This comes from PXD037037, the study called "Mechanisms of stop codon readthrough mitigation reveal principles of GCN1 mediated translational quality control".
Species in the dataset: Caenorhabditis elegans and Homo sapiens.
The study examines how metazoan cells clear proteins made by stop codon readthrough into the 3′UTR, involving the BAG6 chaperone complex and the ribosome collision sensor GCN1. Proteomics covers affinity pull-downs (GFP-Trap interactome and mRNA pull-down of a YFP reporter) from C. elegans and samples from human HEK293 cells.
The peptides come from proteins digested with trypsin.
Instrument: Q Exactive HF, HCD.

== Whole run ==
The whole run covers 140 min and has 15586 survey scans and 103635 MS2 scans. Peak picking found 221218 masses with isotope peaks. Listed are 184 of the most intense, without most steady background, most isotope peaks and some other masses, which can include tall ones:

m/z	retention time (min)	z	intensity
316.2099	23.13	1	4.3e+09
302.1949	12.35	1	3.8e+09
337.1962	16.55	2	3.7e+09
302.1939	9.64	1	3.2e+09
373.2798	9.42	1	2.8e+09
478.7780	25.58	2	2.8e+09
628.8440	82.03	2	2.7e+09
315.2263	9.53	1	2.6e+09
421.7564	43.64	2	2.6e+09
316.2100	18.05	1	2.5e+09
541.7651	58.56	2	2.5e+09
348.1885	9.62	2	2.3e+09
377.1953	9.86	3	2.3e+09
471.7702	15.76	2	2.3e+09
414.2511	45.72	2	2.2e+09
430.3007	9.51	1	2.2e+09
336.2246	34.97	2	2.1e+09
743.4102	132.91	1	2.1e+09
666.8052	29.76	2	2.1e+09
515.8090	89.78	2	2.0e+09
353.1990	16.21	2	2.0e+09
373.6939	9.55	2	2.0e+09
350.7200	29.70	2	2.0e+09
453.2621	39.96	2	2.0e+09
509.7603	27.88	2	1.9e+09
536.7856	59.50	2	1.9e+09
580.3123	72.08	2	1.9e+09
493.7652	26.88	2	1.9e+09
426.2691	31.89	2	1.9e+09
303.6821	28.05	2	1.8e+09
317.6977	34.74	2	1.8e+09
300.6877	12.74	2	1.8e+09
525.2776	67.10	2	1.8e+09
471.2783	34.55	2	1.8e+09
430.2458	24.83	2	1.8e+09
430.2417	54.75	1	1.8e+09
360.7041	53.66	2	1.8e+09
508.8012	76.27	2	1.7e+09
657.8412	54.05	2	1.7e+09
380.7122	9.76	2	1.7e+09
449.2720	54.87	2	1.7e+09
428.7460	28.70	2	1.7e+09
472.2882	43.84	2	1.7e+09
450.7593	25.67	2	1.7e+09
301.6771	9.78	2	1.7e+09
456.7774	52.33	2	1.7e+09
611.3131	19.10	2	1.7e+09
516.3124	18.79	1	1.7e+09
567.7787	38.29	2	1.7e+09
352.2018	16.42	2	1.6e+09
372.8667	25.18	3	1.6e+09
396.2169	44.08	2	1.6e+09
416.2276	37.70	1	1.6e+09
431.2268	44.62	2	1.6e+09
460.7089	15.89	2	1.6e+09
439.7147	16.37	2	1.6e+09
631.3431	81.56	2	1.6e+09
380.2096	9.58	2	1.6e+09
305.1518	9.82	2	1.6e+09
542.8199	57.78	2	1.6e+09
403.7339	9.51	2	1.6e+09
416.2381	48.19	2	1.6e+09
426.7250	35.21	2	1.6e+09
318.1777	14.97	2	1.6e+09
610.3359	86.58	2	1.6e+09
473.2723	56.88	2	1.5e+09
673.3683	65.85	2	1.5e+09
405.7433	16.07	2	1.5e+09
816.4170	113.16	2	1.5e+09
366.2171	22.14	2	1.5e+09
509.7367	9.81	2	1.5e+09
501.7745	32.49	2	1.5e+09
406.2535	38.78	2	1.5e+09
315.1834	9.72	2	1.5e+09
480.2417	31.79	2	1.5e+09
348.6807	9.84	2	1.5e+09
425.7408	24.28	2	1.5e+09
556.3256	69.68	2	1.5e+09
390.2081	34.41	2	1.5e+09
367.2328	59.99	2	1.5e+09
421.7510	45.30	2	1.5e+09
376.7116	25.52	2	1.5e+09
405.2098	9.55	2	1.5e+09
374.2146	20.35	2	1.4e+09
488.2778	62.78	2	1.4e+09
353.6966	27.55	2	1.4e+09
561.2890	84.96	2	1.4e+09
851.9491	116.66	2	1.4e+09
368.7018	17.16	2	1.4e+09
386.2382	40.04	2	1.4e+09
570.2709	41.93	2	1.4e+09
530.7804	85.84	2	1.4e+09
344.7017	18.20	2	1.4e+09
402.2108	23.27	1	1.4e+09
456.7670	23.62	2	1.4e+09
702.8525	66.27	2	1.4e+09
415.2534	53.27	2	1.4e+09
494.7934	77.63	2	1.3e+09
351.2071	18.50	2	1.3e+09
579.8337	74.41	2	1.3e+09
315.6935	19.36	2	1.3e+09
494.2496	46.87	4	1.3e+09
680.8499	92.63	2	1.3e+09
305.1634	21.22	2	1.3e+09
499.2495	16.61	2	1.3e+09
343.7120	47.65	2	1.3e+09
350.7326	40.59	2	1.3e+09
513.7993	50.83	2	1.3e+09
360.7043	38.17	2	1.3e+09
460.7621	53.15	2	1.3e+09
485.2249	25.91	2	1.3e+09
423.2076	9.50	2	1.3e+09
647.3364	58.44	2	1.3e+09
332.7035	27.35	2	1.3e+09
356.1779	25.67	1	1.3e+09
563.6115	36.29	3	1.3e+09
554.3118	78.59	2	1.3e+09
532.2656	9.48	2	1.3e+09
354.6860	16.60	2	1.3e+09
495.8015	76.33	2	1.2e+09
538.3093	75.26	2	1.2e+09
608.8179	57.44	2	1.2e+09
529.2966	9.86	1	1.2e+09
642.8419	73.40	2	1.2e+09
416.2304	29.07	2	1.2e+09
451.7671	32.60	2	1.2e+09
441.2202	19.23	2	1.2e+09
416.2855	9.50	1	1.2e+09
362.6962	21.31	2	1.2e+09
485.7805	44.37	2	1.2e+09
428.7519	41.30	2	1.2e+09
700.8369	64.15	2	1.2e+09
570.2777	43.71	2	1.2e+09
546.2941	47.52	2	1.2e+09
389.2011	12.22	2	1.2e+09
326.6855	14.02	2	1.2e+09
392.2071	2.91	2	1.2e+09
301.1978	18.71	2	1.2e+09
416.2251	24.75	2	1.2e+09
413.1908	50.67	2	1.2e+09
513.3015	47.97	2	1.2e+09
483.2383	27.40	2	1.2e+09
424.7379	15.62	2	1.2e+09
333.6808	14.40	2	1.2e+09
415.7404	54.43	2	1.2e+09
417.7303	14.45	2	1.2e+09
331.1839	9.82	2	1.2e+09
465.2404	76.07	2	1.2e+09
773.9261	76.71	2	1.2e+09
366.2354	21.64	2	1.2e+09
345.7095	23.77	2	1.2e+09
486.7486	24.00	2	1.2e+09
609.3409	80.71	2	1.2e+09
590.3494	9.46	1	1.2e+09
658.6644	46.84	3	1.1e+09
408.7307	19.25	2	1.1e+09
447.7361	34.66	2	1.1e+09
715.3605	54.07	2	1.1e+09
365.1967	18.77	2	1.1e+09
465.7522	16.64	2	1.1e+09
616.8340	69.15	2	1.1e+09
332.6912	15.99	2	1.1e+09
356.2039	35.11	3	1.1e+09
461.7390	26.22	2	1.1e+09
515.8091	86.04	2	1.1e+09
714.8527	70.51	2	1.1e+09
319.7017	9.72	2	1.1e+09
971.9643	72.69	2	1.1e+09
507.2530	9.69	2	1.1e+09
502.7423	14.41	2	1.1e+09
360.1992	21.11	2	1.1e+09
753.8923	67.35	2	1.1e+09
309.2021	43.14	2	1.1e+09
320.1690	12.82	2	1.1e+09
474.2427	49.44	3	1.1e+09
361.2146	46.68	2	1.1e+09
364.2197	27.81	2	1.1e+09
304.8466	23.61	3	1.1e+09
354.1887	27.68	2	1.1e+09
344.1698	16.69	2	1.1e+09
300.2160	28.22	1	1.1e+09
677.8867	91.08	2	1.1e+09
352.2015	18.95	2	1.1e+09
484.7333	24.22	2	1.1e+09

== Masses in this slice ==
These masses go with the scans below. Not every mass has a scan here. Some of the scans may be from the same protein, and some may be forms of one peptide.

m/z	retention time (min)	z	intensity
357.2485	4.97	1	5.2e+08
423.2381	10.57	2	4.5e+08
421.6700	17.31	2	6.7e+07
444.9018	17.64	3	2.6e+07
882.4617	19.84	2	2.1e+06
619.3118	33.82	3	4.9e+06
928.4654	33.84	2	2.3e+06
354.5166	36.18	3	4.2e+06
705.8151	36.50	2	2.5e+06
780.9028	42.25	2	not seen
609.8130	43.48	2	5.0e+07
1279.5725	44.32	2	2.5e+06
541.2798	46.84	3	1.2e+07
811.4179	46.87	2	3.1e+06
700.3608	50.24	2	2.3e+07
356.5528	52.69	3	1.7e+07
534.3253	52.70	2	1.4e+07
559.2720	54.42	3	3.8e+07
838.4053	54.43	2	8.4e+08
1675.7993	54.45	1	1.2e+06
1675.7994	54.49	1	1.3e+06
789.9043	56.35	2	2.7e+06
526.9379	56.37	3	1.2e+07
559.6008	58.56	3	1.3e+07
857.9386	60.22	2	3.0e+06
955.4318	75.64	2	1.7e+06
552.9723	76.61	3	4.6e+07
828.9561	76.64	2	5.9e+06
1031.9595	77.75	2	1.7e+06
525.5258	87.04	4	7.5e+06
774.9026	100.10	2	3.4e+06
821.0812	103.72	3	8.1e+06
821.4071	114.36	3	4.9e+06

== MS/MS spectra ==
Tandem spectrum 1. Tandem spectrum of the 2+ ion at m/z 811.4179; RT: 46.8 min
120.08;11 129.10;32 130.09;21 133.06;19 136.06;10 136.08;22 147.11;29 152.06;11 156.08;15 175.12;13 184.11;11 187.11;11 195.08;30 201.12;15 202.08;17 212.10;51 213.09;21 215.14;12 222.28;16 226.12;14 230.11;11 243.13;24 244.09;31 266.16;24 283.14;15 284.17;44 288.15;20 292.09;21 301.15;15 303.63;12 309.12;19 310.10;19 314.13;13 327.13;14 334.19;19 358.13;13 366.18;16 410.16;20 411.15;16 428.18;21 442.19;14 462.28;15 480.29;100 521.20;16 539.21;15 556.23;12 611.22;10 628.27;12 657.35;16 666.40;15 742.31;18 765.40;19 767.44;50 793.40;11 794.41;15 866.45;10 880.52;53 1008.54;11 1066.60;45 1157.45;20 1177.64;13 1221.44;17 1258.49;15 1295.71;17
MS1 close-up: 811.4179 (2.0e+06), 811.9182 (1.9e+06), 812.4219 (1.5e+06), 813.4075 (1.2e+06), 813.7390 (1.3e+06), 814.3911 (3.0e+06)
Fragment ions: {"y1 +K": 147.11, "y2 +H": 284.17, "y4 +PV": 480.29, "y5 +K(+58.01)": 666.40, "y6 +T": 767.44, "y7 +I": 880.52, "y8 +W": 1066.60, "y10 +TQ": 1295.71, "b2 +NP": 212.10, "b3 +D": 327.13, "b4 +T": 428.18, "b5 +Q": 556.23, "b6 +W": 742.31, "y1-H2O": 129.10, "y1-NH3": 130.09, "y2-H2O": 266.16, "y4-H2O": 462.28, "y9-NH3": 1177.64, "b2-NH3": 195.08, "b3-H2O": 309.12, "b3-NH3": 310.10, "b4-H2O": 410.16, "b4-NH3": 411.15, "b5-NH3": 539.21, "a2": 184.11, "internal PD": 213.09, "internal IT": 215.14, "internal TQ": 230.11, "internal TK(+58.01)": 288.15, "internal PDT": 314.13, "internal PVH": 334.19, "internal PDTQ": 442.19, "internal PDTQW": 628.27}
Proposed peptide: NPDTQWITK(+58.01)PVHK (prob. 75%)
Protein: Large ribosomal subunit protein eL15 (RPL15, P61313, Homo sapiens) (or a close relative), if the peptide is right

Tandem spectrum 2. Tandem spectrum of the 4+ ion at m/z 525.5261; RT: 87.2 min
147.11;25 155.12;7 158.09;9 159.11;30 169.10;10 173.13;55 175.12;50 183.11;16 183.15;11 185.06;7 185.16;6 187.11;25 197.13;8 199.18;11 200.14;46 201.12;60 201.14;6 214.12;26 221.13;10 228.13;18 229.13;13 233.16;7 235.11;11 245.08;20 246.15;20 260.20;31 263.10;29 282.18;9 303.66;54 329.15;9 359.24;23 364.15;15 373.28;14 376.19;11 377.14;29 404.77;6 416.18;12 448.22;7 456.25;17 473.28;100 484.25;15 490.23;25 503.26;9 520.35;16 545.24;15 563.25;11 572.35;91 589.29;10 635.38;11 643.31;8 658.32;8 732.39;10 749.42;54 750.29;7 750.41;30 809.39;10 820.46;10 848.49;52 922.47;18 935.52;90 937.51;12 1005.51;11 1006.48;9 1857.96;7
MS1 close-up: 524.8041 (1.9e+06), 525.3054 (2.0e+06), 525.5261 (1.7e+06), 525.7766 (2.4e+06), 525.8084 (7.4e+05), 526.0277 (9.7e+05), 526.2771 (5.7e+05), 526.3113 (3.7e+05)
Fragment ions: {"y1 +R": 175.12, "y2 +A": 246.15, "y3 +I": 359.24, "y4 +N": 473.28, "y5 +V": 572.35, "b2 +NI": 228.13, "b7": 809.39, "b8 +I": 922.47, "b11++ +TFD": 643.31, "y1-NH3": 158.09, "y2-NH3": 229.13, "y4-NH3": 456.25, "b9-H2O": 1005.51, "b9-NH3": 1006.48, "b9-H2O++": 503.26, "a2": 200.14, "internal TFD": 364.15}
Proposed peptide: NIK(+58.01)HSGNITFDEIVNIAR (prob. 70%)
Protein: Large ribosomal subunit protein uL11 (RPL12, P30050, Homo sapiens), if the peptide is right

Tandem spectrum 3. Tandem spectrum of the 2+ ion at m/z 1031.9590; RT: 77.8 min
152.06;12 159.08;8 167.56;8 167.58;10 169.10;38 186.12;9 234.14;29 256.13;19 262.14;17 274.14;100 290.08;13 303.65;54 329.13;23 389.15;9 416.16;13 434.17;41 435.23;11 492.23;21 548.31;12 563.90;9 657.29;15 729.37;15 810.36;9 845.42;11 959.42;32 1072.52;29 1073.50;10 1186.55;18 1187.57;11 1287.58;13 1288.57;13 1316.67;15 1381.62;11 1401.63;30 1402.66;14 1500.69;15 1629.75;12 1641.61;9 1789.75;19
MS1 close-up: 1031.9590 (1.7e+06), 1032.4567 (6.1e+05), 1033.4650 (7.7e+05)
Fragment ions: {"y3 +PAS": 274.14, "y4 +C(+57.02)": 434.17, "b6": 729.37, "b8 +DD": 959.42, "b9 +I": 1072.52, "b10 +N": 1186.55, "b13 +SGA": 1401.63, "b14 +V": 1500.69, "b15 +E": 1629.75, "b16 +C(+57.02)": 1789.75, "y2-H2O": 159.08, "y3-H2O": 256.13, "y4-H2O": 416.16, "b12-NH3++": 657.29, "internal PA": 169.10, "internal EC(+57.02)": 290.08, "internal C(+57.02)PA": 329.13, "internal VEC(+57.02)": 389.15}
Proposed peptide: HP(+15.99)HDIIDDINSGAVEC(+57.02)PAS (prob. 15%); HPH(+15.99)DIIDDINSGAVEC(+57.02)PAS (prob. 15%); H(+15.99)PHDIIDDINSGAVEC(+57.02)PAS (prob. 10%)
The peaks do not settle the modification site.
Protein: Large ribosomal subunit protein uL11 (RPL12, P30050, Homo sapiens), if the peptide is right

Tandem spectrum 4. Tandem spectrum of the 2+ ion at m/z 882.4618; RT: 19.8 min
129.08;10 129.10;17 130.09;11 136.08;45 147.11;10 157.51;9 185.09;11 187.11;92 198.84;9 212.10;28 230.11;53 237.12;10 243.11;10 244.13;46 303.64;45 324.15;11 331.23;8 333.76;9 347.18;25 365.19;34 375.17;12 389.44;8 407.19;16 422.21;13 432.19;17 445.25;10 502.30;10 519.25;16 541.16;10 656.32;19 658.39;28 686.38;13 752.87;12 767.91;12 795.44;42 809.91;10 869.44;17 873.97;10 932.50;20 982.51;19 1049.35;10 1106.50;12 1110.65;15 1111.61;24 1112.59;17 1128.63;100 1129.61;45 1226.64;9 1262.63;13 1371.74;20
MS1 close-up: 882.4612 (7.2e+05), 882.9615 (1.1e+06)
Fragment ions: {"y1 +K": 147.11, "y4 +NQL": 502.30, "y6 +GV": 658.39, "y7 +H": 795.44, "y8 +H": 932.50, "y10 +PV": 1128.63, "y12 +GK(+58.01)": 1371.74, "y12++": 686.38, "y13++ +Y": 767.91, "b3 +GAT": 230.11, "b12": 1262.63, "b14++ +NQ": 752.87, "y1-H2O": 129.10, "y1-NH3": 130.09, "y10-NH3": 1111.61, "y14-NH3++": 809.91, "b3-H2O": 212.10, "b4-H2O": 375.17, "b5-H2O": 432.19, "internal NQ": 243.11, "internal GK(+58.01)": 244.13, "internal YGK(+58.01)": 407.19, "Y immonium": 136.08}
Proposed peptide: GATYGK(+58.01)PVHHGVNQLK (prob. 75%)
Protein: Large ribosomal subunit protein eL15 (RPL15, P61313, Homo sapiens), if the peptide is right

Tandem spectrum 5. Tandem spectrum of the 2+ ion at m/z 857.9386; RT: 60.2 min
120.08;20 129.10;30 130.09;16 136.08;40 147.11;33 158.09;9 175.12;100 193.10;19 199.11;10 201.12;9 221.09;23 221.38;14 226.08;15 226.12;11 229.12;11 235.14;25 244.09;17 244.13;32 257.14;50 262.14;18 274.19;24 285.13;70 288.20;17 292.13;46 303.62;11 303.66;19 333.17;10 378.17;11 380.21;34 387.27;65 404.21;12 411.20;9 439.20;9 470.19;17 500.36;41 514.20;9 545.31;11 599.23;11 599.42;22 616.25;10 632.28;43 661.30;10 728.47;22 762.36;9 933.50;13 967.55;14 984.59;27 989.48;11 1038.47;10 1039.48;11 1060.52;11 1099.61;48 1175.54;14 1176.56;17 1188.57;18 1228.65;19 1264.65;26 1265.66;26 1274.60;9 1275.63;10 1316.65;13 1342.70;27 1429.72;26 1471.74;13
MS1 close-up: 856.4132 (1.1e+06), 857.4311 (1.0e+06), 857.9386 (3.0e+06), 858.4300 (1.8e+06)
Fragment ions: {"y1 +R": 175.12, "y2 +V": 274.19, "y3 +L": 387.27, "y4 +I": 500.36, "y5 +V": 599.42, "y6 +E": 728.47, "y8 +QQ": 984.59, "y9 +D": 1099.61, "y10 +E": 1228.65, "y11 +N": 1342.70, "y12 +E": 1471.74, "b3 +SGV": 244.13, "y1-NH3": 158.09, "y8-NH3": 967.55, "b3-H2O": 226.12, "b5-NH3": 470.19, "b6-NH3": 599.23}
Proposed peptide: SGVENEDQQEVILVR (prob. 90%)
Protein: CWF19-like protein 2 (CWF19L2, Q2TBE0, Homo sapiens)
Likely interfering peptide: GYAFVHFETQEAADK, 2+, precursor 856.90. Ions: y1 147.11, b2 221.09, y2 262.14, b3 292.13, y4 404.21, y7 762.36, y9 1038.47, y10 1175.54, y11 1274.60

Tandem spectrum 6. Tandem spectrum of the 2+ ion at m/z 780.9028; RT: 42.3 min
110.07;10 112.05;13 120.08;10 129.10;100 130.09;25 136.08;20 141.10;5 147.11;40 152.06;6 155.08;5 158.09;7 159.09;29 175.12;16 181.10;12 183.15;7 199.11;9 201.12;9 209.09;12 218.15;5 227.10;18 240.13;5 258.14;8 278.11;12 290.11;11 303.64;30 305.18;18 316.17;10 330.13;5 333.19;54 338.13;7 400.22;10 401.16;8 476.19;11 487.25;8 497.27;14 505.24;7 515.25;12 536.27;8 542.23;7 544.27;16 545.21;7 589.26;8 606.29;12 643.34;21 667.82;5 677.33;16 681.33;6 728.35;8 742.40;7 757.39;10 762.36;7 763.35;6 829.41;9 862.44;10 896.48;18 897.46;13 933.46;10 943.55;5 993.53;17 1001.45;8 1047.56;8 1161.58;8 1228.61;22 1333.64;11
Fragment ions: {"y1 +K": 147.11, "y2 +W": 333.19, "y4 +GD": 505.24, "y5 +T": 606.29, "y6 +A": 677.33, "y7 +K(+57.02)": 862.44, "y10 +DIA": 1161.58, "y12 +GD": 1333.64, "b4": 400.22, "b5 +D": 515.25, "b12": 1228.61, "y1-H2O": 129.10, "y1-NH3": 130.09, "y2-NH3": 316.17, "y5-NH3": 589.26, "a5": 487.25, "internal GDDI": 401.16, "W immonium": 159.09}
Proposed peptide: KVGDDIAK(+57.02)ATGDWK (prob. 90%)
Protein: Large ribosomal subunit protein uL11 (RPL12, P30050, Homo sapiens)

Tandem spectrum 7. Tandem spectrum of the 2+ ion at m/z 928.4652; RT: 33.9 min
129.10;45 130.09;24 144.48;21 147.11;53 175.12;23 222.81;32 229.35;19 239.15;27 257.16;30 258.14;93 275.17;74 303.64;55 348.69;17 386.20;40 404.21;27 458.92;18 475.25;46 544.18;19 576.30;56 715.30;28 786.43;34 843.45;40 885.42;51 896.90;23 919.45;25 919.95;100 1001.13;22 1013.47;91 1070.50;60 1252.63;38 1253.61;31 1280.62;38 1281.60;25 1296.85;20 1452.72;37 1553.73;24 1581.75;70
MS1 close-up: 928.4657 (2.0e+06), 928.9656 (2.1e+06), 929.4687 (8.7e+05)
Fragment ions: {"y1 +K": 147.11, "y2 +Q": 275.17, "y3 +E": 404.21, "y4 +A": 475.25, "y5 +T": 576.30, "y7 +PL": 786.43, "y8 +G": 843.45, "b6": 715.30, "b8 +GL": 885.42, "b9 +Q": 1013.47, "b10 +G": 1070.50, "b12 +PL": 1280.62, "b14 +TA": 1452.72, "b15 +E": 1581.75, "y1-H2O": 129.10, "y1-NH3": 130.09, "y2-H2O": 257.16, "y2-NH3": 258.14, "y3-H2O": 386.20, "a12": 1252.63, "precursor-H2O++": 919.45, "precursor-NH3++": 919.95}
Proposed peptide: NSDRNQGLQGPLTAEQK (prob. 99%)
Protein: Pre-mRNA-splicing factor CWC25 homolog (CWC25, Q9NXE8, Homo sapiens)

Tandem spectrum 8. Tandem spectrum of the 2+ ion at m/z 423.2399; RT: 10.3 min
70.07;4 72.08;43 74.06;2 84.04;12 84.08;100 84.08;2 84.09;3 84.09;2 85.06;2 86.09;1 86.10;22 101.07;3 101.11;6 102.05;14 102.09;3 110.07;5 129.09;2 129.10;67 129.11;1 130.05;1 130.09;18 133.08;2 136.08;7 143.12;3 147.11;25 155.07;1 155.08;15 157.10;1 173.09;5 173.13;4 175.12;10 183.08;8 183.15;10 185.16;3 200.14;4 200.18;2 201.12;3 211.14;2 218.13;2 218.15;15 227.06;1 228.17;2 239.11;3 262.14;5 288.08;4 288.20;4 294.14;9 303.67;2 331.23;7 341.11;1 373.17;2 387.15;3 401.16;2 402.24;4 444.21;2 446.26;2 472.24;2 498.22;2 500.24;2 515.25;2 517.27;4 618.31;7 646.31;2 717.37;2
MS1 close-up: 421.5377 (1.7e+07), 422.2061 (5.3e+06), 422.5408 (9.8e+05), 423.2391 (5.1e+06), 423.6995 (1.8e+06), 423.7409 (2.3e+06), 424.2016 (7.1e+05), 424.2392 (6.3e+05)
Against scan 6, the neutral mass is about 715.33 Da lighter. The peaks in common include that scan's b5 and y1. Moved by the same mass: scan 6's y10 to 446.26 (y4 here), y12 to 618.31 (y6 here).
Fragment ions: {"y1 +K": 147.11, "y2 +A": 218.15, "y3 +I": 331.23, "y4 +D": 446.26, "y6 +GD": 618.31, "y7 +V": 717.37, "b2 +KV": 228.17, "b5 +GDD": 515.25, "y1-H2O": 129.10, "y1-NH3": 130.09, "y2-H2O": 200.14, "y2-NH3": 201.12, "b2-NH3": 211.14, "b5-NH3": 498.22, "a1": 101.11, "a2": 200.18, "internal GDD": 288.08, "internal VGDD": 387.15, "internal GDDI": 401.16, "V immonium": 72.08, "K-NH3 immonium": 84.08, "L/I immonium": 86.10}
Proposed peptide: KVGDDIAK (prob. 99%)
Protein: Large ribosomal subunit protein uL11 (RPL12, P30050, Homo sapiens)

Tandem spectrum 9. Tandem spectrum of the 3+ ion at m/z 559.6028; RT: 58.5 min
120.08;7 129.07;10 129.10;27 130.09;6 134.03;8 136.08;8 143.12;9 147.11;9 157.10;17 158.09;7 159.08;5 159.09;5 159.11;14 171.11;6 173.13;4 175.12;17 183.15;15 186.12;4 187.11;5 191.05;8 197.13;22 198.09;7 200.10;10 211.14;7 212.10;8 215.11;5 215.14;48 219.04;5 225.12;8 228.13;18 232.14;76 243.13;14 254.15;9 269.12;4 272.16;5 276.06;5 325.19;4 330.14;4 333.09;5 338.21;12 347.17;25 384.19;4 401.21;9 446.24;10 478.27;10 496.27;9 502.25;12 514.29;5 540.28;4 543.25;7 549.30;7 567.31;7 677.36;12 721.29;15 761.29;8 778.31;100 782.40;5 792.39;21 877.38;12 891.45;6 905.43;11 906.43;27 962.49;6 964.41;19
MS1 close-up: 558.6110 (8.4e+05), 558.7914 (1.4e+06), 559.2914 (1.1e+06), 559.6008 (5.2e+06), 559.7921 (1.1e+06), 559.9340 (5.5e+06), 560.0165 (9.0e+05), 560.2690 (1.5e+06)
Fragment ions: {"y1 +R": 175.12, "y2 +G": 232.14, "y3 +D": 347.17, "y4 +V": 446.24, "y6 +C(+57.02)N(+0.98)": 721.29, "y7 +G": 778.31, "y8 +V": 877.38, "y9 +S": 964.41, "b2 +EI": 243.13, "b5 +LGT": 514.29, "y1-NH3": 158.09, "y2-NH3": 215.11, "y3-NH3": 330.14, "y5-H2O": 543.25, "b2-H2O": 225.12, "b3-H2O": 338.21, "b5-H2O": 496.27, "b6-H2O": 567.31, "b8-H2O": 782.40, "a2": 215.14, "internal VG-CO": 129.10, "internal LG-CO": 143.12, "internal VG": 157.10, "internal GT": 159.08, "internal SV-CO": 159.11, "internal LG": 171.11, "internal SV": 187.11, "internal AQ": 200.10, "internal LGT-H2O": 254.15, "internal LGT": 272.16, "internal C(+57.02)N(+0.98)": 276.06, "internal GC(+57.02)N(+0.98)": 333.09}
Proposed peptide: EILGTAQSVGC(+57.02)N(+0.98)VDGR (prob. 99%)
Protein: Large ribosomal subunit protein uL11 (RPL12, P30050, Homo sapiens)

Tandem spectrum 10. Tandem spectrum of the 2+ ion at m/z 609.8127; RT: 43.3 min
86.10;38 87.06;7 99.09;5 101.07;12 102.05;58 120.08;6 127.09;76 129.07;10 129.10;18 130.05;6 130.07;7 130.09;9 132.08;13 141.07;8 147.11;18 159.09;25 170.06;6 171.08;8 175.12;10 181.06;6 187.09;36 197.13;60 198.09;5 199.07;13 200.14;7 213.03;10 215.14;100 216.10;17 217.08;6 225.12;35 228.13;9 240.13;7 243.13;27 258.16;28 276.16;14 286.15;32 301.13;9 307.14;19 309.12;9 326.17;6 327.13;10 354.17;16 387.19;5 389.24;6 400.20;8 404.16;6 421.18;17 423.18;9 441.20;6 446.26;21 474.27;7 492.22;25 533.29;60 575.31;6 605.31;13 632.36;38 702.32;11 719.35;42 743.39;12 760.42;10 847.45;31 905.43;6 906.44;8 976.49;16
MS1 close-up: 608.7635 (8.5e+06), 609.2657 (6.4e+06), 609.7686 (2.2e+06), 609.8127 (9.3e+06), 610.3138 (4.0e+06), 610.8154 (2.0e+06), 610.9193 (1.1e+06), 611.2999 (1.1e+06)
Fragment ions: {"y1 +K": 147.11, "y2 +E": 276.16, "y3 +L": 389.24, "y4 +G": 446.26, "y5 +S": 533.29, "y6 +V": 632.36, "y7 +Q": 760.42, "y8 +S": 847.45, "y9 +E": 976.49, "b2 +EL": 243.13, "y1-H2O": 129.10, "y1-NH3": 130.09, "y7-NH3": 743.39, "b2-H2O": 225.12, "b3-H2O": 354.17, "b4-H2O": 441.20, "a1": 102.05, "a2": 215.14, "internal SQ-H2O": 198.09, "internal ES-H2O": 199.07, "internal QV-CO": 200.14, "internal SQ": 216.10, "internal ES": 217.08, "internal QV": 228.13, "internal SGLE": 387.19, "L/I immonium": 86.10, "Q immonium": 101.07}
Proposed peptide: ELESQVSGLEK (prob. 99%)
Protein: Ribosome-binding protein 1 (RRBP1, Q9P2E9, Homo sapiens)

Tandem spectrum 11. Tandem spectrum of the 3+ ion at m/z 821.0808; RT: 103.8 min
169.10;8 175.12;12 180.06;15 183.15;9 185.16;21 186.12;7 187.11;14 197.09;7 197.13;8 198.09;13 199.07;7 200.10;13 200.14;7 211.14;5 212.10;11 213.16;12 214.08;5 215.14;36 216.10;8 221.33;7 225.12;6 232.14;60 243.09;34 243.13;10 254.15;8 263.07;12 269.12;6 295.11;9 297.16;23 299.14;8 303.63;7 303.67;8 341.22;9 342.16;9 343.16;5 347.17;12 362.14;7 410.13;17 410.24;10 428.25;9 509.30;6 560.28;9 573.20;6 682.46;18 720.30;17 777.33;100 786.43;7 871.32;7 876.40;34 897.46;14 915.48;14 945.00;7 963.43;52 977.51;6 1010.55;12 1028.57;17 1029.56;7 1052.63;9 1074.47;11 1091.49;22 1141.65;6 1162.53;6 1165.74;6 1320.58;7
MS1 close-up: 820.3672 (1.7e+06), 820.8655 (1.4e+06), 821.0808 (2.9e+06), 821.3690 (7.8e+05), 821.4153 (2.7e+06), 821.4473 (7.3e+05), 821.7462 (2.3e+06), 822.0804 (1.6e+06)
Against scan 9, this peptide measures about 784.43 Da heavier. The peaks in common include that scan's b2, y1, y2 and y3.
Fragment ions: {"y1 +R": 175.12, "y2 +G": 232.14, "y3 +D": 347.17, "y5 +NV": 560.28, "y6 +C(+57.02)": 720.30, "y7 +G": 777.33, "y8 +V": 876.40, "y9 +S": 963.43, "y10 +Q": 1091.49, "y11 +A": 1162.53, "y13 +GT": 1320.58, "b2 +EL": 243.13, "b7": 786.43, "b8 +E": 915.48, "b9 +I": 1028.57, "b10 +L": 1141.65, "y10-NH3": 1074.47, "b2-H2O": 225.12, "b8-H2O": 897.46, "b9-H2O": 1010.55, "a2": 215.14, "internal SV-H2O": 169.10, "internal SV": 187.11, "internal QS-H2O": 198.09, "internal AQ": 200.10, "internal QS": 216.10, "internal IK(+57.02)E-H2O": 410.24, "internal IK(+57.02)E": 428.25}
Proposed peptide: ELSGTIK(+57.02)EILGTAQSVGC(+57.02)NVDGR (prob. 70%)
Protein: Large ribosomal subunit protein uL11 (RPL12, P30050, Homo sapiens), if the peptide is right

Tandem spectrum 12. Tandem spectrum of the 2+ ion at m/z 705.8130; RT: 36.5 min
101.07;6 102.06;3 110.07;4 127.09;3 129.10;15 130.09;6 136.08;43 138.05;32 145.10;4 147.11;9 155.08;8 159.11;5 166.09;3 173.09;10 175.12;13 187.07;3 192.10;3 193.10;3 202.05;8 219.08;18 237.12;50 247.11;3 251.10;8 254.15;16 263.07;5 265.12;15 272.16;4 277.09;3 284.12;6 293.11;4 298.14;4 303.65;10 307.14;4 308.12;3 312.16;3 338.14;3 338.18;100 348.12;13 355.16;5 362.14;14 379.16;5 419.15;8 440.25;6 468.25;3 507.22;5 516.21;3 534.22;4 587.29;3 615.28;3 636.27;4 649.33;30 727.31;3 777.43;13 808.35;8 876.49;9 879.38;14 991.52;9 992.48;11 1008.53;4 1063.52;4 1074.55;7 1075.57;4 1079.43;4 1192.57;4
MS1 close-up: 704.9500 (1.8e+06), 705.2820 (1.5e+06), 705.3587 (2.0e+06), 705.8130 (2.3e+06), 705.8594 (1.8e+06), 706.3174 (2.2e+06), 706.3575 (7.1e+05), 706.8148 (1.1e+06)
Fragment ions: {"y1 +K": 147.11, "y2 +C(+57.02)": 307.14, "y4 +Q(+0.98)A": 507.22, "y5 +E": 636.27, "y7 +TA": 808.35, "y8 +A": 879.38, "y9 +L": 992.48, "y10 +A": 1063.52, "y11 +E": 1192.57, "b2 +AM(+15.99)": 219.08, "b3 +E": 348.12, "b4 +A": 419.15, "y1-H2O": 129.10, "y1-NH3": 130.09, "b2-CH4SO": 155.08, "b3-CH4SO": 284.12, "b4-CH4SO": 355.16, "b5-CH4SO": 468.25, "E immonium": 102.06}
Proposed peptide: AM(+15.99)EALATAEQ(+0.98)AC(+57.02)K (prob. 45%)
Protein: Ribosome-binding protein 1 (RRBP1, Q9P2E9, Homo sapiens), if the peptide is right

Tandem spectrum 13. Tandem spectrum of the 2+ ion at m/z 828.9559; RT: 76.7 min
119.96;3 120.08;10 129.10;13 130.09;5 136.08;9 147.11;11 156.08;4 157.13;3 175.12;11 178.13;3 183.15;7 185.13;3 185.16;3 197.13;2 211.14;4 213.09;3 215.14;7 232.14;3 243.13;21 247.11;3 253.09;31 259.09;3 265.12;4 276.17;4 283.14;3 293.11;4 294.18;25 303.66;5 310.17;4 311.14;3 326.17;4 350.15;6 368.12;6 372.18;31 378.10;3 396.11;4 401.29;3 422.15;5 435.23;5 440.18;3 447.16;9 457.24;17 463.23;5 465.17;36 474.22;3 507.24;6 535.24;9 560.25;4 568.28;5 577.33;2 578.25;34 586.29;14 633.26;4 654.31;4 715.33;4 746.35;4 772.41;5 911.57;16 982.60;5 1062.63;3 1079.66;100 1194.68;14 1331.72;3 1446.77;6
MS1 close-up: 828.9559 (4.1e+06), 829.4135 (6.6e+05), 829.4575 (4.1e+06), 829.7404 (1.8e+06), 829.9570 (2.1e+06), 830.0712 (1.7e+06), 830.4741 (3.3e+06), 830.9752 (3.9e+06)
Fragment ions: {"y1 +R": 175.12, "y3 +LL": 401.29, "y8": 911.57, "y9 +A": 982.60, "y10 +P": 1079.66, "y11 +D": 1194.68, "y13 +DH": 1446.77, "y14++ +P": 772.41, "b2 +IP": 211.14, "b3 +D": 326.17, "b4 +H": 463.23, "b5 +D": 578.25, "b7 +PA": 746.35, "y10-NH3": 1062.63, "b5-H2O": 560.25, "a2": 183.15, "a4": 435.23, "internal DHD": 368.12, "internal PDHD": 465.17, "internal PDHDPA": 633.26}
Proposed peptide: IPDHDPAPNVTVLLR (prob. 99%)
Protein: Ribosome-binding protein 1 (RRBP1, Q9P2E9, Homo sapiens)

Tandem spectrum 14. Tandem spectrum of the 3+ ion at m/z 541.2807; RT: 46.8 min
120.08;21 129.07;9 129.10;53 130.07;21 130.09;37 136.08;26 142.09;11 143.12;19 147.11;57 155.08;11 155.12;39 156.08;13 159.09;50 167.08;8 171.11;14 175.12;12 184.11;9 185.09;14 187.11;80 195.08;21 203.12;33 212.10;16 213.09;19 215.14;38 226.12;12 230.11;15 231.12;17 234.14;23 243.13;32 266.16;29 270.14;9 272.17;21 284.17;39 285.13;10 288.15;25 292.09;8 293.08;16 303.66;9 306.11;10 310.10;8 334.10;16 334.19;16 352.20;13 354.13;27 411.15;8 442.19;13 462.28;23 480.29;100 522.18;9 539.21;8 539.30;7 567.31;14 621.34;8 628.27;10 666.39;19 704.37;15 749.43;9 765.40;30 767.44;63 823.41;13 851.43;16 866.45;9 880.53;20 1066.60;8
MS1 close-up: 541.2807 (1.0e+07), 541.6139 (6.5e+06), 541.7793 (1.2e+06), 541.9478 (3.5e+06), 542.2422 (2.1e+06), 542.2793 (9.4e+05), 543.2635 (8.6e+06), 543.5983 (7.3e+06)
Fragment ions: {"y1 +K": 147.11, "y2 +H": 284.17, "y4 +PV": 480.29, "y5 +K(+58.01)": 666.39, "y6 +T": 767.44, "y7 +I": 880.53, "y8 +W": 1066.60, "b2 +NP": 212.10, "y1-H2O": 129.10, "y1-NH3": 130.09, "y2-H2O": 266.16, "y4-H2O": 462.28, "y6-H2O": 749.43, "b2-NH3": 195.08, "b3-NH3": 310.10, "b4-NH3": 411.15, "b5-NH3": 539.21, "a2": 184.11, "internal PVH": 334.19, "internal PDTQ": 442.19, "internal PDTQW": 628.27, "W immonium": 159.09}
Proposed peptide: NPDTQWITK(+58.01)PVHK (prob. 75%)
Protein: Large ribosomal subunit protein eL15 (RPL15, P61313, Homo sapiens) (or a close relative), if the peptide is right

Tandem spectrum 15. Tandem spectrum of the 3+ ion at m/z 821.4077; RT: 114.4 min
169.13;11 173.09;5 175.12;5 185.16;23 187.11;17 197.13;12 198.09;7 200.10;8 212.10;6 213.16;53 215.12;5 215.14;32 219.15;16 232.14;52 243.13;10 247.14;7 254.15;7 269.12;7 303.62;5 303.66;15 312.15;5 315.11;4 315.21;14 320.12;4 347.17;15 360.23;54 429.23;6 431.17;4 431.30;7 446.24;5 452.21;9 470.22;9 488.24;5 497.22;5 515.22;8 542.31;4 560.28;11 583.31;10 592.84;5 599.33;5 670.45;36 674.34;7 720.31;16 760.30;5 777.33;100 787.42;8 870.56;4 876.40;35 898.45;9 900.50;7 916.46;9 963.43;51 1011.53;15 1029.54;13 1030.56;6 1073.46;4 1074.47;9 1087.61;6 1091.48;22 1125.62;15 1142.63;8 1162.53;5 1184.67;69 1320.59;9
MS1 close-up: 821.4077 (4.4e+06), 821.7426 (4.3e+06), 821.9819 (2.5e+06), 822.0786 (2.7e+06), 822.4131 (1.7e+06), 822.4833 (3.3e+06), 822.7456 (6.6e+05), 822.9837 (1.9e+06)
Against scan 9, the neutral mass is about 785.41 Da heavier. The peaks in common include that scan's b2, y1, y2, y3 and y4.
Fragment ions: {"y1 +R": 175.12, "y2 +G": 232.14, "y3 +D": 347.17, "y4 +V": 446.24, "y5 +N": 560.28, "y6 +C(+57.02)": 720.31, "y7 +G": 777.33, "y8 +V": 876.40, "y9 +S": 963.43, "y10 +Q": 1091.48, "y11 +A": 1162.53, "y13 +GT": 1320.59, "b2 +EL": 243.13, "b5 +SGT": 488.24, "b7 +IK(+58.01)": 787.42, "b8 +E": 916.46, "b9 +I": 1029.54, "b10 +L": 1142.63, "y2-NH3": 215.12, "y7-NH3": 760.30, "y10-H2O": 1073.46, "y10-NH3": 1074.47, "b3-H2O": 312.15, "b5-H2O": 470.22, "b6-H2O": 583.31, "b8-H2O": 898.45, "b9-H2O": 1011.53, "a2": 215.14, "internal TA": 173.09, "internal SV": 187.11, "internal AQ": 200.10, "internal IK(+58.01)E": 429.23, "internal VGC(+57.02)N": 431.17, "internal IK(+58.01)EI": 542.31}
Proposed peptide: ELSGTIK(+58.01)EILGTAQSVGC(+57.02)NVDGR (prob. 75%)
Protein: Large ribosomal subunit protein uL11 (RPL12, P30050, Homo sapiens), if the peptide is right

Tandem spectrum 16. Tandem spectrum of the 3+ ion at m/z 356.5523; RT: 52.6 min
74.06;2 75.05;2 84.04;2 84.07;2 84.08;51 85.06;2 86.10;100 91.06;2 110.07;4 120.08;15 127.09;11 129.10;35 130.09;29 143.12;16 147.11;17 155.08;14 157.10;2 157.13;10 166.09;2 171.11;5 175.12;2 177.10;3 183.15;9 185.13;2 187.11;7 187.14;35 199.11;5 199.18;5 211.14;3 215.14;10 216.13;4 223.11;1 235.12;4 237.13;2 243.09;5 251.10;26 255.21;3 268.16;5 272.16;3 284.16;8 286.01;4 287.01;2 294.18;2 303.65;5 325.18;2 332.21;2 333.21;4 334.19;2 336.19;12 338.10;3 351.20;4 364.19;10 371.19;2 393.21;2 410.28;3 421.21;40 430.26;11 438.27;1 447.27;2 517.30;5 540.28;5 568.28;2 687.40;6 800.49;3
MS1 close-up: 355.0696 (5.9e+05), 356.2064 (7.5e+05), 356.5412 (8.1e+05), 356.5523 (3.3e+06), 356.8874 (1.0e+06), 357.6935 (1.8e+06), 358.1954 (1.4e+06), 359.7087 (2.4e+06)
Fragment ions: {"y1 +K": 147.11, "y1++": 74.06, "y2 +K(+58.01)": 333.21, "y3 +P": 430.26, "y4 +S": 517.30, "y6 +GL": 687.40, "y7 +L": 800.49, "b2 +IG": 171.11, "b3 +P": 268.16, "b5 +LG": 438.27, "y1-H2O": 129.10, "y1-NH3": 130.09, "a2": 143.12, "a5": 410.28, "internal GPLG": 325.18, "K-NH3 immonium": 84.08, "L/I immonium": 86.10}
Proposed peptide: IGPLGLSPK(+58.01)K (prob. 75%)
Protein: Large ribosomal subunit protein uL11 (RPL12, P30050, Homo sapiens), if the peptide is right

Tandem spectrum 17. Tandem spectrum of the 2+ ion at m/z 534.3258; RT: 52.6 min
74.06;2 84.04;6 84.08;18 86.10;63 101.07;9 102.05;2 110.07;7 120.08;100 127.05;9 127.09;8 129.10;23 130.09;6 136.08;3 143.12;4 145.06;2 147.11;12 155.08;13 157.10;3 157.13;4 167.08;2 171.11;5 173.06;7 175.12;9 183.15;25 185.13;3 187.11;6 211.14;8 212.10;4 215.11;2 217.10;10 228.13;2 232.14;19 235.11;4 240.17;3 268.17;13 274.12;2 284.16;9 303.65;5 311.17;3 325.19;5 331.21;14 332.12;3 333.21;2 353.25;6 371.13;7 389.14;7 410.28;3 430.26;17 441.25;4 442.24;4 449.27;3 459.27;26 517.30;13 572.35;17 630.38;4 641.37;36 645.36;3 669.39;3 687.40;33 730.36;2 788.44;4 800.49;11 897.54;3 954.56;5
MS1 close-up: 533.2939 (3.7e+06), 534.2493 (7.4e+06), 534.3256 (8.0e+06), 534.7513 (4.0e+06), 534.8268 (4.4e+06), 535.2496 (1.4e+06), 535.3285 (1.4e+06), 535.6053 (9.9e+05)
Fragment ions: {"y1 +K": 147.11, "y2 +K(+58.01)": 333.21, "y3 +P": 430.26, "y4 +S": 517.30, "y5 +L": 630.38, "y6 +G": 687.40, "y7 +L": 800.49, "y8 +P": 897.54, "y8++": 449.27, "y9 +G": 954.56, "b2 +IG": 171.11, "b3 +P": 268.17, "y1-H2O": 129.10, "y1-NH3": 130.09, "y6-H2O": 669.39, "a2": 143.12, "a3": 240.17, "internal GPLG": 325.19, "K-NH3 immonium": 84.08, "L/I immonium": 86.10}
Proposed peptide: IGPLGLSPK(+58.01)K (prob. 75%)
Protein: Large ribosomal subunit protein uL11 (RPL12, P30050, Homo sapiens), if the peptide is right

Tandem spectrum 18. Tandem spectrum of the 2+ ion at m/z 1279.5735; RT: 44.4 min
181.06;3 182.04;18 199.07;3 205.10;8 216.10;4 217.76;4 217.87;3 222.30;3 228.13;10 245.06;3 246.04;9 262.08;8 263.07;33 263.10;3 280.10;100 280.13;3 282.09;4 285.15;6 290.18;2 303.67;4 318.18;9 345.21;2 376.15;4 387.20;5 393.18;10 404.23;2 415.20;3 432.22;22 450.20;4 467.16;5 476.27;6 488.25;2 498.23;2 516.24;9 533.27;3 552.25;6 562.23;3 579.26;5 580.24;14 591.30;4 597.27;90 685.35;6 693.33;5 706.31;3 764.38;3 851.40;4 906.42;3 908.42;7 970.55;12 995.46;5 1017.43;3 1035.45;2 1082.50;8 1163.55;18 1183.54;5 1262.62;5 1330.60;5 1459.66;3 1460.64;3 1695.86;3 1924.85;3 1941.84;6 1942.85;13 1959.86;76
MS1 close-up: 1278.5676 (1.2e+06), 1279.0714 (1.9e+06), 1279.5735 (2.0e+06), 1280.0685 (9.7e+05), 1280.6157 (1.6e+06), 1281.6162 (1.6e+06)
Fragment ions: {"y3 +DPR": 387.20, "y4 +E": 516.24, "y12": 1459.66, "b8": 908.42, "b17": 1942.85, "y4-H2O": 498.23, "b17-H2O": 1924.85}
Proposed peptide: HSNQKPSETSTDEHQHVPEDPR with an M+3 precursor (prob. 55%)
Protein: CWF19-like protein 2 (CWF19L2, Q2TBE0, Homo sapiens), if the peptide is right

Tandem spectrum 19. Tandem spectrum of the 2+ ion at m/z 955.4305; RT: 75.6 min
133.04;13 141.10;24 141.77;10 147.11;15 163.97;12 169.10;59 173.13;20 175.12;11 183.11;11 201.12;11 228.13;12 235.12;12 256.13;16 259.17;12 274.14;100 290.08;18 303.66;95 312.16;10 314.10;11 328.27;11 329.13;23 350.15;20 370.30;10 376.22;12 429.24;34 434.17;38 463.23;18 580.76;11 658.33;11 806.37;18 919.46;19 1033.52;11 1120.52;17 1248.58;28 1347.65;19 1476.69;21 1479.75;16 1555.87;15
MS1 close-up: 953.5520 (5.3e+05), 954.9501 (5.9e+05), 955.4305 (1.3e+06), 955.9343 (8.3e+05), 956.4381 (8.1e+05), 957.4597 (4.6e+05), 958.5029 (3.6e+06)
Fragment ions: {"y3 +PAS": 274.14, "y4 +C(+57.02)": 434.17, "b2 +PH": 235.12, "b3 +D": 350.15, "b4 +I": 463.23, "b7 +IDD": 806.37, "b8 +I": 919.46, "b10 +NS": 1120.52, "b12 +GA": 1248.58, "b13 +V": 1347.65, "b14 +E": 1476.69, "y3-H2O": 256.13, "b11-NH3++": 580.76, "internal PA-CO": 141.10, "internal PA": 169.10, "internal IN": 228.13, "internal EC(+57.02)": 290.08, "internal C(+57.02)PA": 329.13, "C(cam) immonium": 133.04}
Proposed peptide: PHDIIDDINSGAVEC(+57.02)PAS (prob. 99%)
Protein: Large ribosomal subunit protein uL11 (RPL12, P30050, Homo sapiens)

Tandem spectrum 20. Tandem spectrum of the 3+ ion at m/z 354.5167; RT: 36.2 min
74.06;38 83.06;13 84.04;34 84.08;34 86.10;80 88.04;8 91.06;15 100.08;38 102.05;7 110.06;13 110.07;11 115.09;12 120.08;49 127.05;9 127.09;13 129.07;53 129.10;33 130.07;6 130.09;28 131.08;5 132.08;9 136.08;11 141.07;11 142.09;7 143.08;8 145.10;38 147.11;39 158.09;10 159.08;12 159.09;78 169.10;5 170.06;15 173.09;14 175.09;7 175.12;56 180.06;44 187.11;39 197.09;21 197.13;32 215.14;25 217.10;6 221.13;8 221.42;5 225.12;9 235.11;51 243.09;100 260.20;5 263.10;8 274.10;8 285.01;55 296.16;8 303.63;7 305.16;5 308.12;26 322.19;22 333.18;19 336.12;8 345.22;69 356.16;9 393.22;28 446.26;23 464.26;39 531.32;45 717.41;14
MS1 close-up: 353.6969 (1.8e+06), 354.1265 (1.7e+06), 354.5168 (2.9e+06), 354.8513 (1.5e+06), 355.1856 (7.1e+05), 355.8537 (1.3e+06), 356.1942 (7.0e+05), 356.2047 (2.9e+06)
Fragment ions: {"y1 +R": 175.12, "y3 +GL": 345.22, "y4 +K(+58.01)": 531.32, "y5 +W": 717.41, "b2 +AT": 173.09, "y1-NH3": 158.09, "a2": 145.10, "internal TGD": 274.10, "T immonium": 74.06, "L/I immonium": 86.10, "D immonium": 88.04, "W immonium": 159.09}
Proposed peptide: ATGDWK(+58.01)GLR (prob. 75%)
Protein: Large ribosomal subunit protein uL11 (RPL12, P30050, Homo sapiens), if the peptide is right

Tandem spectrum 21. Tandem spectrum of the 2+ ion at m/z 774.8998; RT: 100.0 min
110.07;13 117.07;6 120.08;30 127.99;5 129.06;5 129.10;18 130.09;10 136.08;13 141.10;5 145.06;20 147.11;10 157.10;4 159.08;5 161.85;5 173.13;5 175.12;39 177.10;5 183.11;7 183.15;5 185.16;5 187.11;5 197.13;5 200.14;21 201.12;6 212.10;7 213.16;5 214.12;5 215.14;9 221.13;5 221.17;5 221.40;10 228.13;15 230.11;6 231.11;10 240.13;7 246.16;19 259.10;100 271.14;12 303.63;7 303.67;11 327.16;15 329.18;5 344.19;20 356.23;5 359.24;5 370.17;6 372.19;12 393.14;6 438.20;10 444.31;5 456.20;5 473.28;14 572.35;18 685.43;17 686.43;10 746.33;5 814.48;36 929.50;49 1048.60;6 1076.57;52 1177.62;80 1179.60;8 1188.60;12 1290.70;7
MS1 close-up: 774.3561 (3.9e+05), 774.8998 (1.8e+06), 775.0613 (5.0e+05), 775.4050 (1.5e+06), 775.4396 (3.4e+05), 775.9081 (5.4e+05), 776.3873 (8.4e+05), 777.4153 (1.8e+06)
Fragment ions: {"y1 +R": 175.12, "y2 +A": 246.16, "y3 +I": 359.24, "y4 +N": 473.28, "y5 +V": 572.35, "y6 +I": 685.43, "y7 +E": 814.48, "y8 +D": 929.50, "y9 +F": 1076.57, "y10 +T": 1177.62, "y11 +I": 1290.70, "b2 +SG": 145.06, "b3 +N": 259.10, "b4 +I": 372.19, "b5-NH3": 456.20, "a2": 117.07, "a3": 231.11, "a4": 344.19, "internal IV-CO": 185.16, "internal IT-H2O": 197.13, "internal NI-CO": 200.14, "internal IV": 213.16, "internal VN": 214.12, "internal IT": 215.14, "internal NI": 228.13, "internal NIT": 329.18, "F immonium": 120.08}
Proposed peptide: SGNITFDEIVNIAR (prob. 99%)
Protein: Large ribosomal subunit protein uL11 (RPL12, P30050, Homo sapiens)

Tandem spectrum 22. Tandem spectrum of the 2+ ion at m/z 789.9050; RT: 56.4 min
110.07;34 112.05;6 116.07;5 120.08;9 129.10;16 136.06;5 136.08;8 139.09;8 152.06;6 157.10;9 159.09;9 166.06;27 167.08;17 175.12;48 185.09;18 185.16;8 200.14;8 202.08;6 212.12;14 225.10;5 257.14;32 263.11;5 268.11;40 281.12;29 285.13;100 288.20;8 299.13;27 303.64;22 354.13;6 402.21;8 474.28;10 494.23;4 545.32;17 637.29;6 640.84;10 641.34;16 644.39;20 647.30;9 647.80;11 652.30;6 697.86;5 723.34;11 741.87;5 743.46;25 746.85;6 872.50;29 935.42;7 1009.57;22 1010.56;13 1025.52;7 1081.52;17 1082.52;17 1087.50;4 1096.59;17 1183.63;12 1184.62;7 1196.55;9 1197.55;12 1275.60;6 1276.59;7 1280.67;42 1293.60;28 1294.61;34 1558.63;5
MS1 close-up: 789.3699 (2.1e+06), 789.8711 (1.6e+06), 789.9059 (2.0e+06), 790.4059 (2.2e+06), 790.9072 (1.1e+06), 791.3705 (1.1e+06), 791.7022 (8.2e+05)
Fragment ions: {"y1 +R": 175.12, "y2 +I": 288.20, "y3 +W": 474.28, "y4 +A": 545.32, "y5 +V": 644.39, "y6 +V": 743.46, "y7 +E": 872.50, "y8 +H": 1009.57, "y9 +S": 1096.59, "y10 +S": 1183.63, "y11 +P": 1280.67, "y11++": 640.84, "y12++ +N": 697.86, "b2 +PS": 185.09, "b3 +N": 299.13, "b9": 935.42, "b2-H2O": 167.08, "b3-H2O": 281.12, "b12-H2O++": 637.29, "a2": 157.10, "internal SN": 202.08, "internal SH": 225.10, "H immonium": 110.07, "W immonium": 159.09}
Proposed peptide: PSNPSSHEVVAWIR (prob. 99%)
Protein: H/ACA ribonucleoprotein complex subunit DKC1 (DKC1, O60832, Homo sapiens)

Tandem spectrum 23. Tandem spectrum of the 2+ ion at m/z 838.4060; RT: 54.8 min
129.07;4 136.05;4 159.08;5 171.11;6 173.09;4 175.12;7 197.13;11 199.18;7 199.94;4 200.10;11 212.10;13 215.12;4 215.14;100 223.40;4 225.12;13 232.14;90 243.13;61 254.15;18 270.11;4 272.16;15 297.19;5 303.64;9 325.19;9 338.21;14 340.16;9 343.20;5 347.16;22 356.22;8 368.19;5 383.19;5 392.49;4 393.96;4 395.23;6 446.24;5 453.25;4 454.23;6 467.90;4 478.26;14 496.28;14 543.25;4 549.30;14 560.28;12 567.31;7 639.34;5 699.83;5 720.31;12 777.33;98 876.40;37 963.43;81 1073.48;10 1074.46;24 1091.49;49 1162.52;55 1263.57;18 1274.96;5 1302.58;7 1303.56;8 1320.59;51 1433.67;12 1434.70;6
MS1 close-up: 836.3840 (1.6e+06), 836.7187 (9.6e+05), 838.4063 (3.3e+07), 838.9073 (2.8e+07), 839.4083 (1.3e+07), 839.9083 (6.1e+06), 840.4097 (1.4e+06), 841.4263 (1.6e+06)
Relative to scan 9, this peptide measures about 0.99 Da lighter. Shared peaks include scan 9's b2, y1, y2, y3 and y4. Shifted by that mass: scan 9's y6 to 720.31, y7 to 777.33, y8 to 876.40, y9 to 963.43.
Fragment ions: {"y1 +R": 175.12, "y2 +G": 232.14, "y3 +D": 347.16, "y4 +V": 446.24, "y5 +N": 560.28, "y6 +C(+57.02)": 720.31, "y7 +G": 777.33, "y8 +V": 876.40, "y9 +S": 963.43, "y10 +Q": 1091.49, "y11 +A": 1162.52, "y12 +T": 1263.57, "y13 +G": 1320.59, "y14 +L": 1433.67, "b2 +EI": 243.13, "b3 +L": 356.22, "y2-NH3": 215.12, "y5-NH3": 543.25, "y10-H2O": 1073.48, "y10-NH3": 1074.46, "y13-H2O": 1302.58, "y13-NH3": 1303.56, "b2-H2O": 225.12, "b3-H2O": 338.21, "b4-H2O": 395.23, "b5-H2O": 496.28, "b6-H2O": 567.31, "a2": 215.14, "internal GT": 159.08, "internal LG": 171.11, "internal TA": 173.09, "internal AQ": 200.10, "internal LGT-H2O": 254.15, "internal LGT": 272.16, "internal LGTA": 343.20}
Proposed peptide: EILGTAQSVGC(+57.02)NVDGR (prob. 99%)
Protein: Large ribosomal subunit protein uL11 (RPL12, P30050, Homo sapiens)

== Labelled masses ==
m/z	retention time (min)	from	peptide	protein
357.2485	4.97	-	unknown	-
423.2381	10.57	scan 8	KVGDDIAK	RPL12
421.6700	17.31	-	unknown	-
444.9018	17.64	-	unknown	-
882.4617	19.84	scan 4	GATYGK(+58.01)PVHHGVNQLK (uncertain)	RPL15, if the peptide is right
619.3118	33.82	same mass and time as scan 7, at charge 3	NSDRNQGLQGPLTAEQK	CWC25
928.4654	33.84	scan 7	NSDRNQGLQGPLTAEQK	CWC25
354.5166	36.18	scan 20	ATGDWK(+58.01)GLR (uncertain)	RPL12, if the peptide is right
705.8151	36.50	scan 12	AM(+15.99)EALATAEQ(+0.98)AC(+57.02)K (only a guess)	RRBP1, if the peptide is right
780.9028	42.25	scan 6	KVGDDIAK(+57.02)ATGDWK	RPL12
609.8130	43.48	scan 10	ELESQVSGLEK	RRBP1
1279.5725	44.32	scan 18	HSNQKPSETSTDEHQHVPEDPR with an M+3 precursor (uncertain)	CWF19L2, if the peptide is right
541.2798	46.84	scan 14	NPDTQWITK(+58.01)PVHK (uncertain)	RPL15 (or a close relative), if the peptide is right
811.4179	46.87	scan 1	NPDTQWITK(+58.01)PVHK (uncertain)	RPL15 (or a close relative), if the peptide is right
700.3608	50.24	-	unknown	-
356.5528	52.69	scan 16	IGPLGLSPK(+58.01)K (uncertain)	RPL12, if the peptide is right
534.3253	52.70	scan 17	IGPLGLSPK(+58.01)K (uncertain)	RPL12, if the peptide is right
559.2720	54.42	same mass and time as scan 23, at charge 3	EILGTAQSVGC(+57.02)NVDGR	RPL12
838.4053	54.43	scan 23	EILGTAQSVGC(+57.02)NVDGR	RPL12
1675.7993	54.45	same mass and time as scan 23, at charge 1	EILGTAQSVGC(+57.02)NVDGR	RPL12
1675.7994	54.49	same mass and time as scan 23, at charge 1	EILGTAQSVGC(+57.02)NVDGR	RPL12
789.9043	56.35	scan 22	PSNPSSHEVVAWIR	DKC1
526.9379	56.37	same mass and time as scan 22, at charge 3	PSNPSSHEVVAWIR	DKC1
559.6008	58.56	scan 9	EILGTAQSVGC(+57.02)N(+0.98)VDGR	RPL12
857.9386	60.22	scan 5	SGVENEDQQEVILVR	CWF19L2
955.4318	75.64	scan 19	PHDIIDDINSGAVEC(+57.02)PAS	RPL12
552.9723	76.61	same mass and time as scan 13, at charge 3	IPDHDPAPNVTVLLR	RRBP1
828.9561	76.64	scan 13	IPDHDPAPNVTVLLR	RRBP1
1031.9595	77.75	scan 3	HP(+15.99)HDIIDDINSGAVEC(+57.02)PAS (only a guess)	RPL12, if the peptide is right
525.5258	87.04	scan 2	NIK(+58.01)HSGNITFDEIVNIAR (uncertain)	RPL12, if the peptide is right
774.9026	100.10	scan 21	SGNITFDEIVNIAR	RPL12
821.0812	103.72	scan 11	ELSGTIK(+57.02)EILGTAQSVGC(+57.02)NVDGR (uncertain)	RPL12, if the peptide is right
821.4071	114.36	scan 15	ELSGTIK(+58.01)EILGTAQSVGC(+57.02)NVDGR (uncertain)	RPL12, if the peptide is right

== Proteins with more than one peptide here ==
- Scans 6, 8, 9, 19, 21 and 23: 5 peptides of Large ribosomal subunit protein uL11 (RPL12, P30050, Homo sapiens). These scans cover residues 41-54, 101-114, 131-146 and 148-165 of its 165 residues. Scans 2, 3, 11, 15, 16, 17 and 20 may belong here too.
- Scans 10 and 13: 2 peptides of Ribosome-binding protein 1 (RRBP1, Q9P2E9, Homo sapiens). These scans cover residues 83-97 and 991-1001 of its 1410 residues. Scan 12 may belong here too.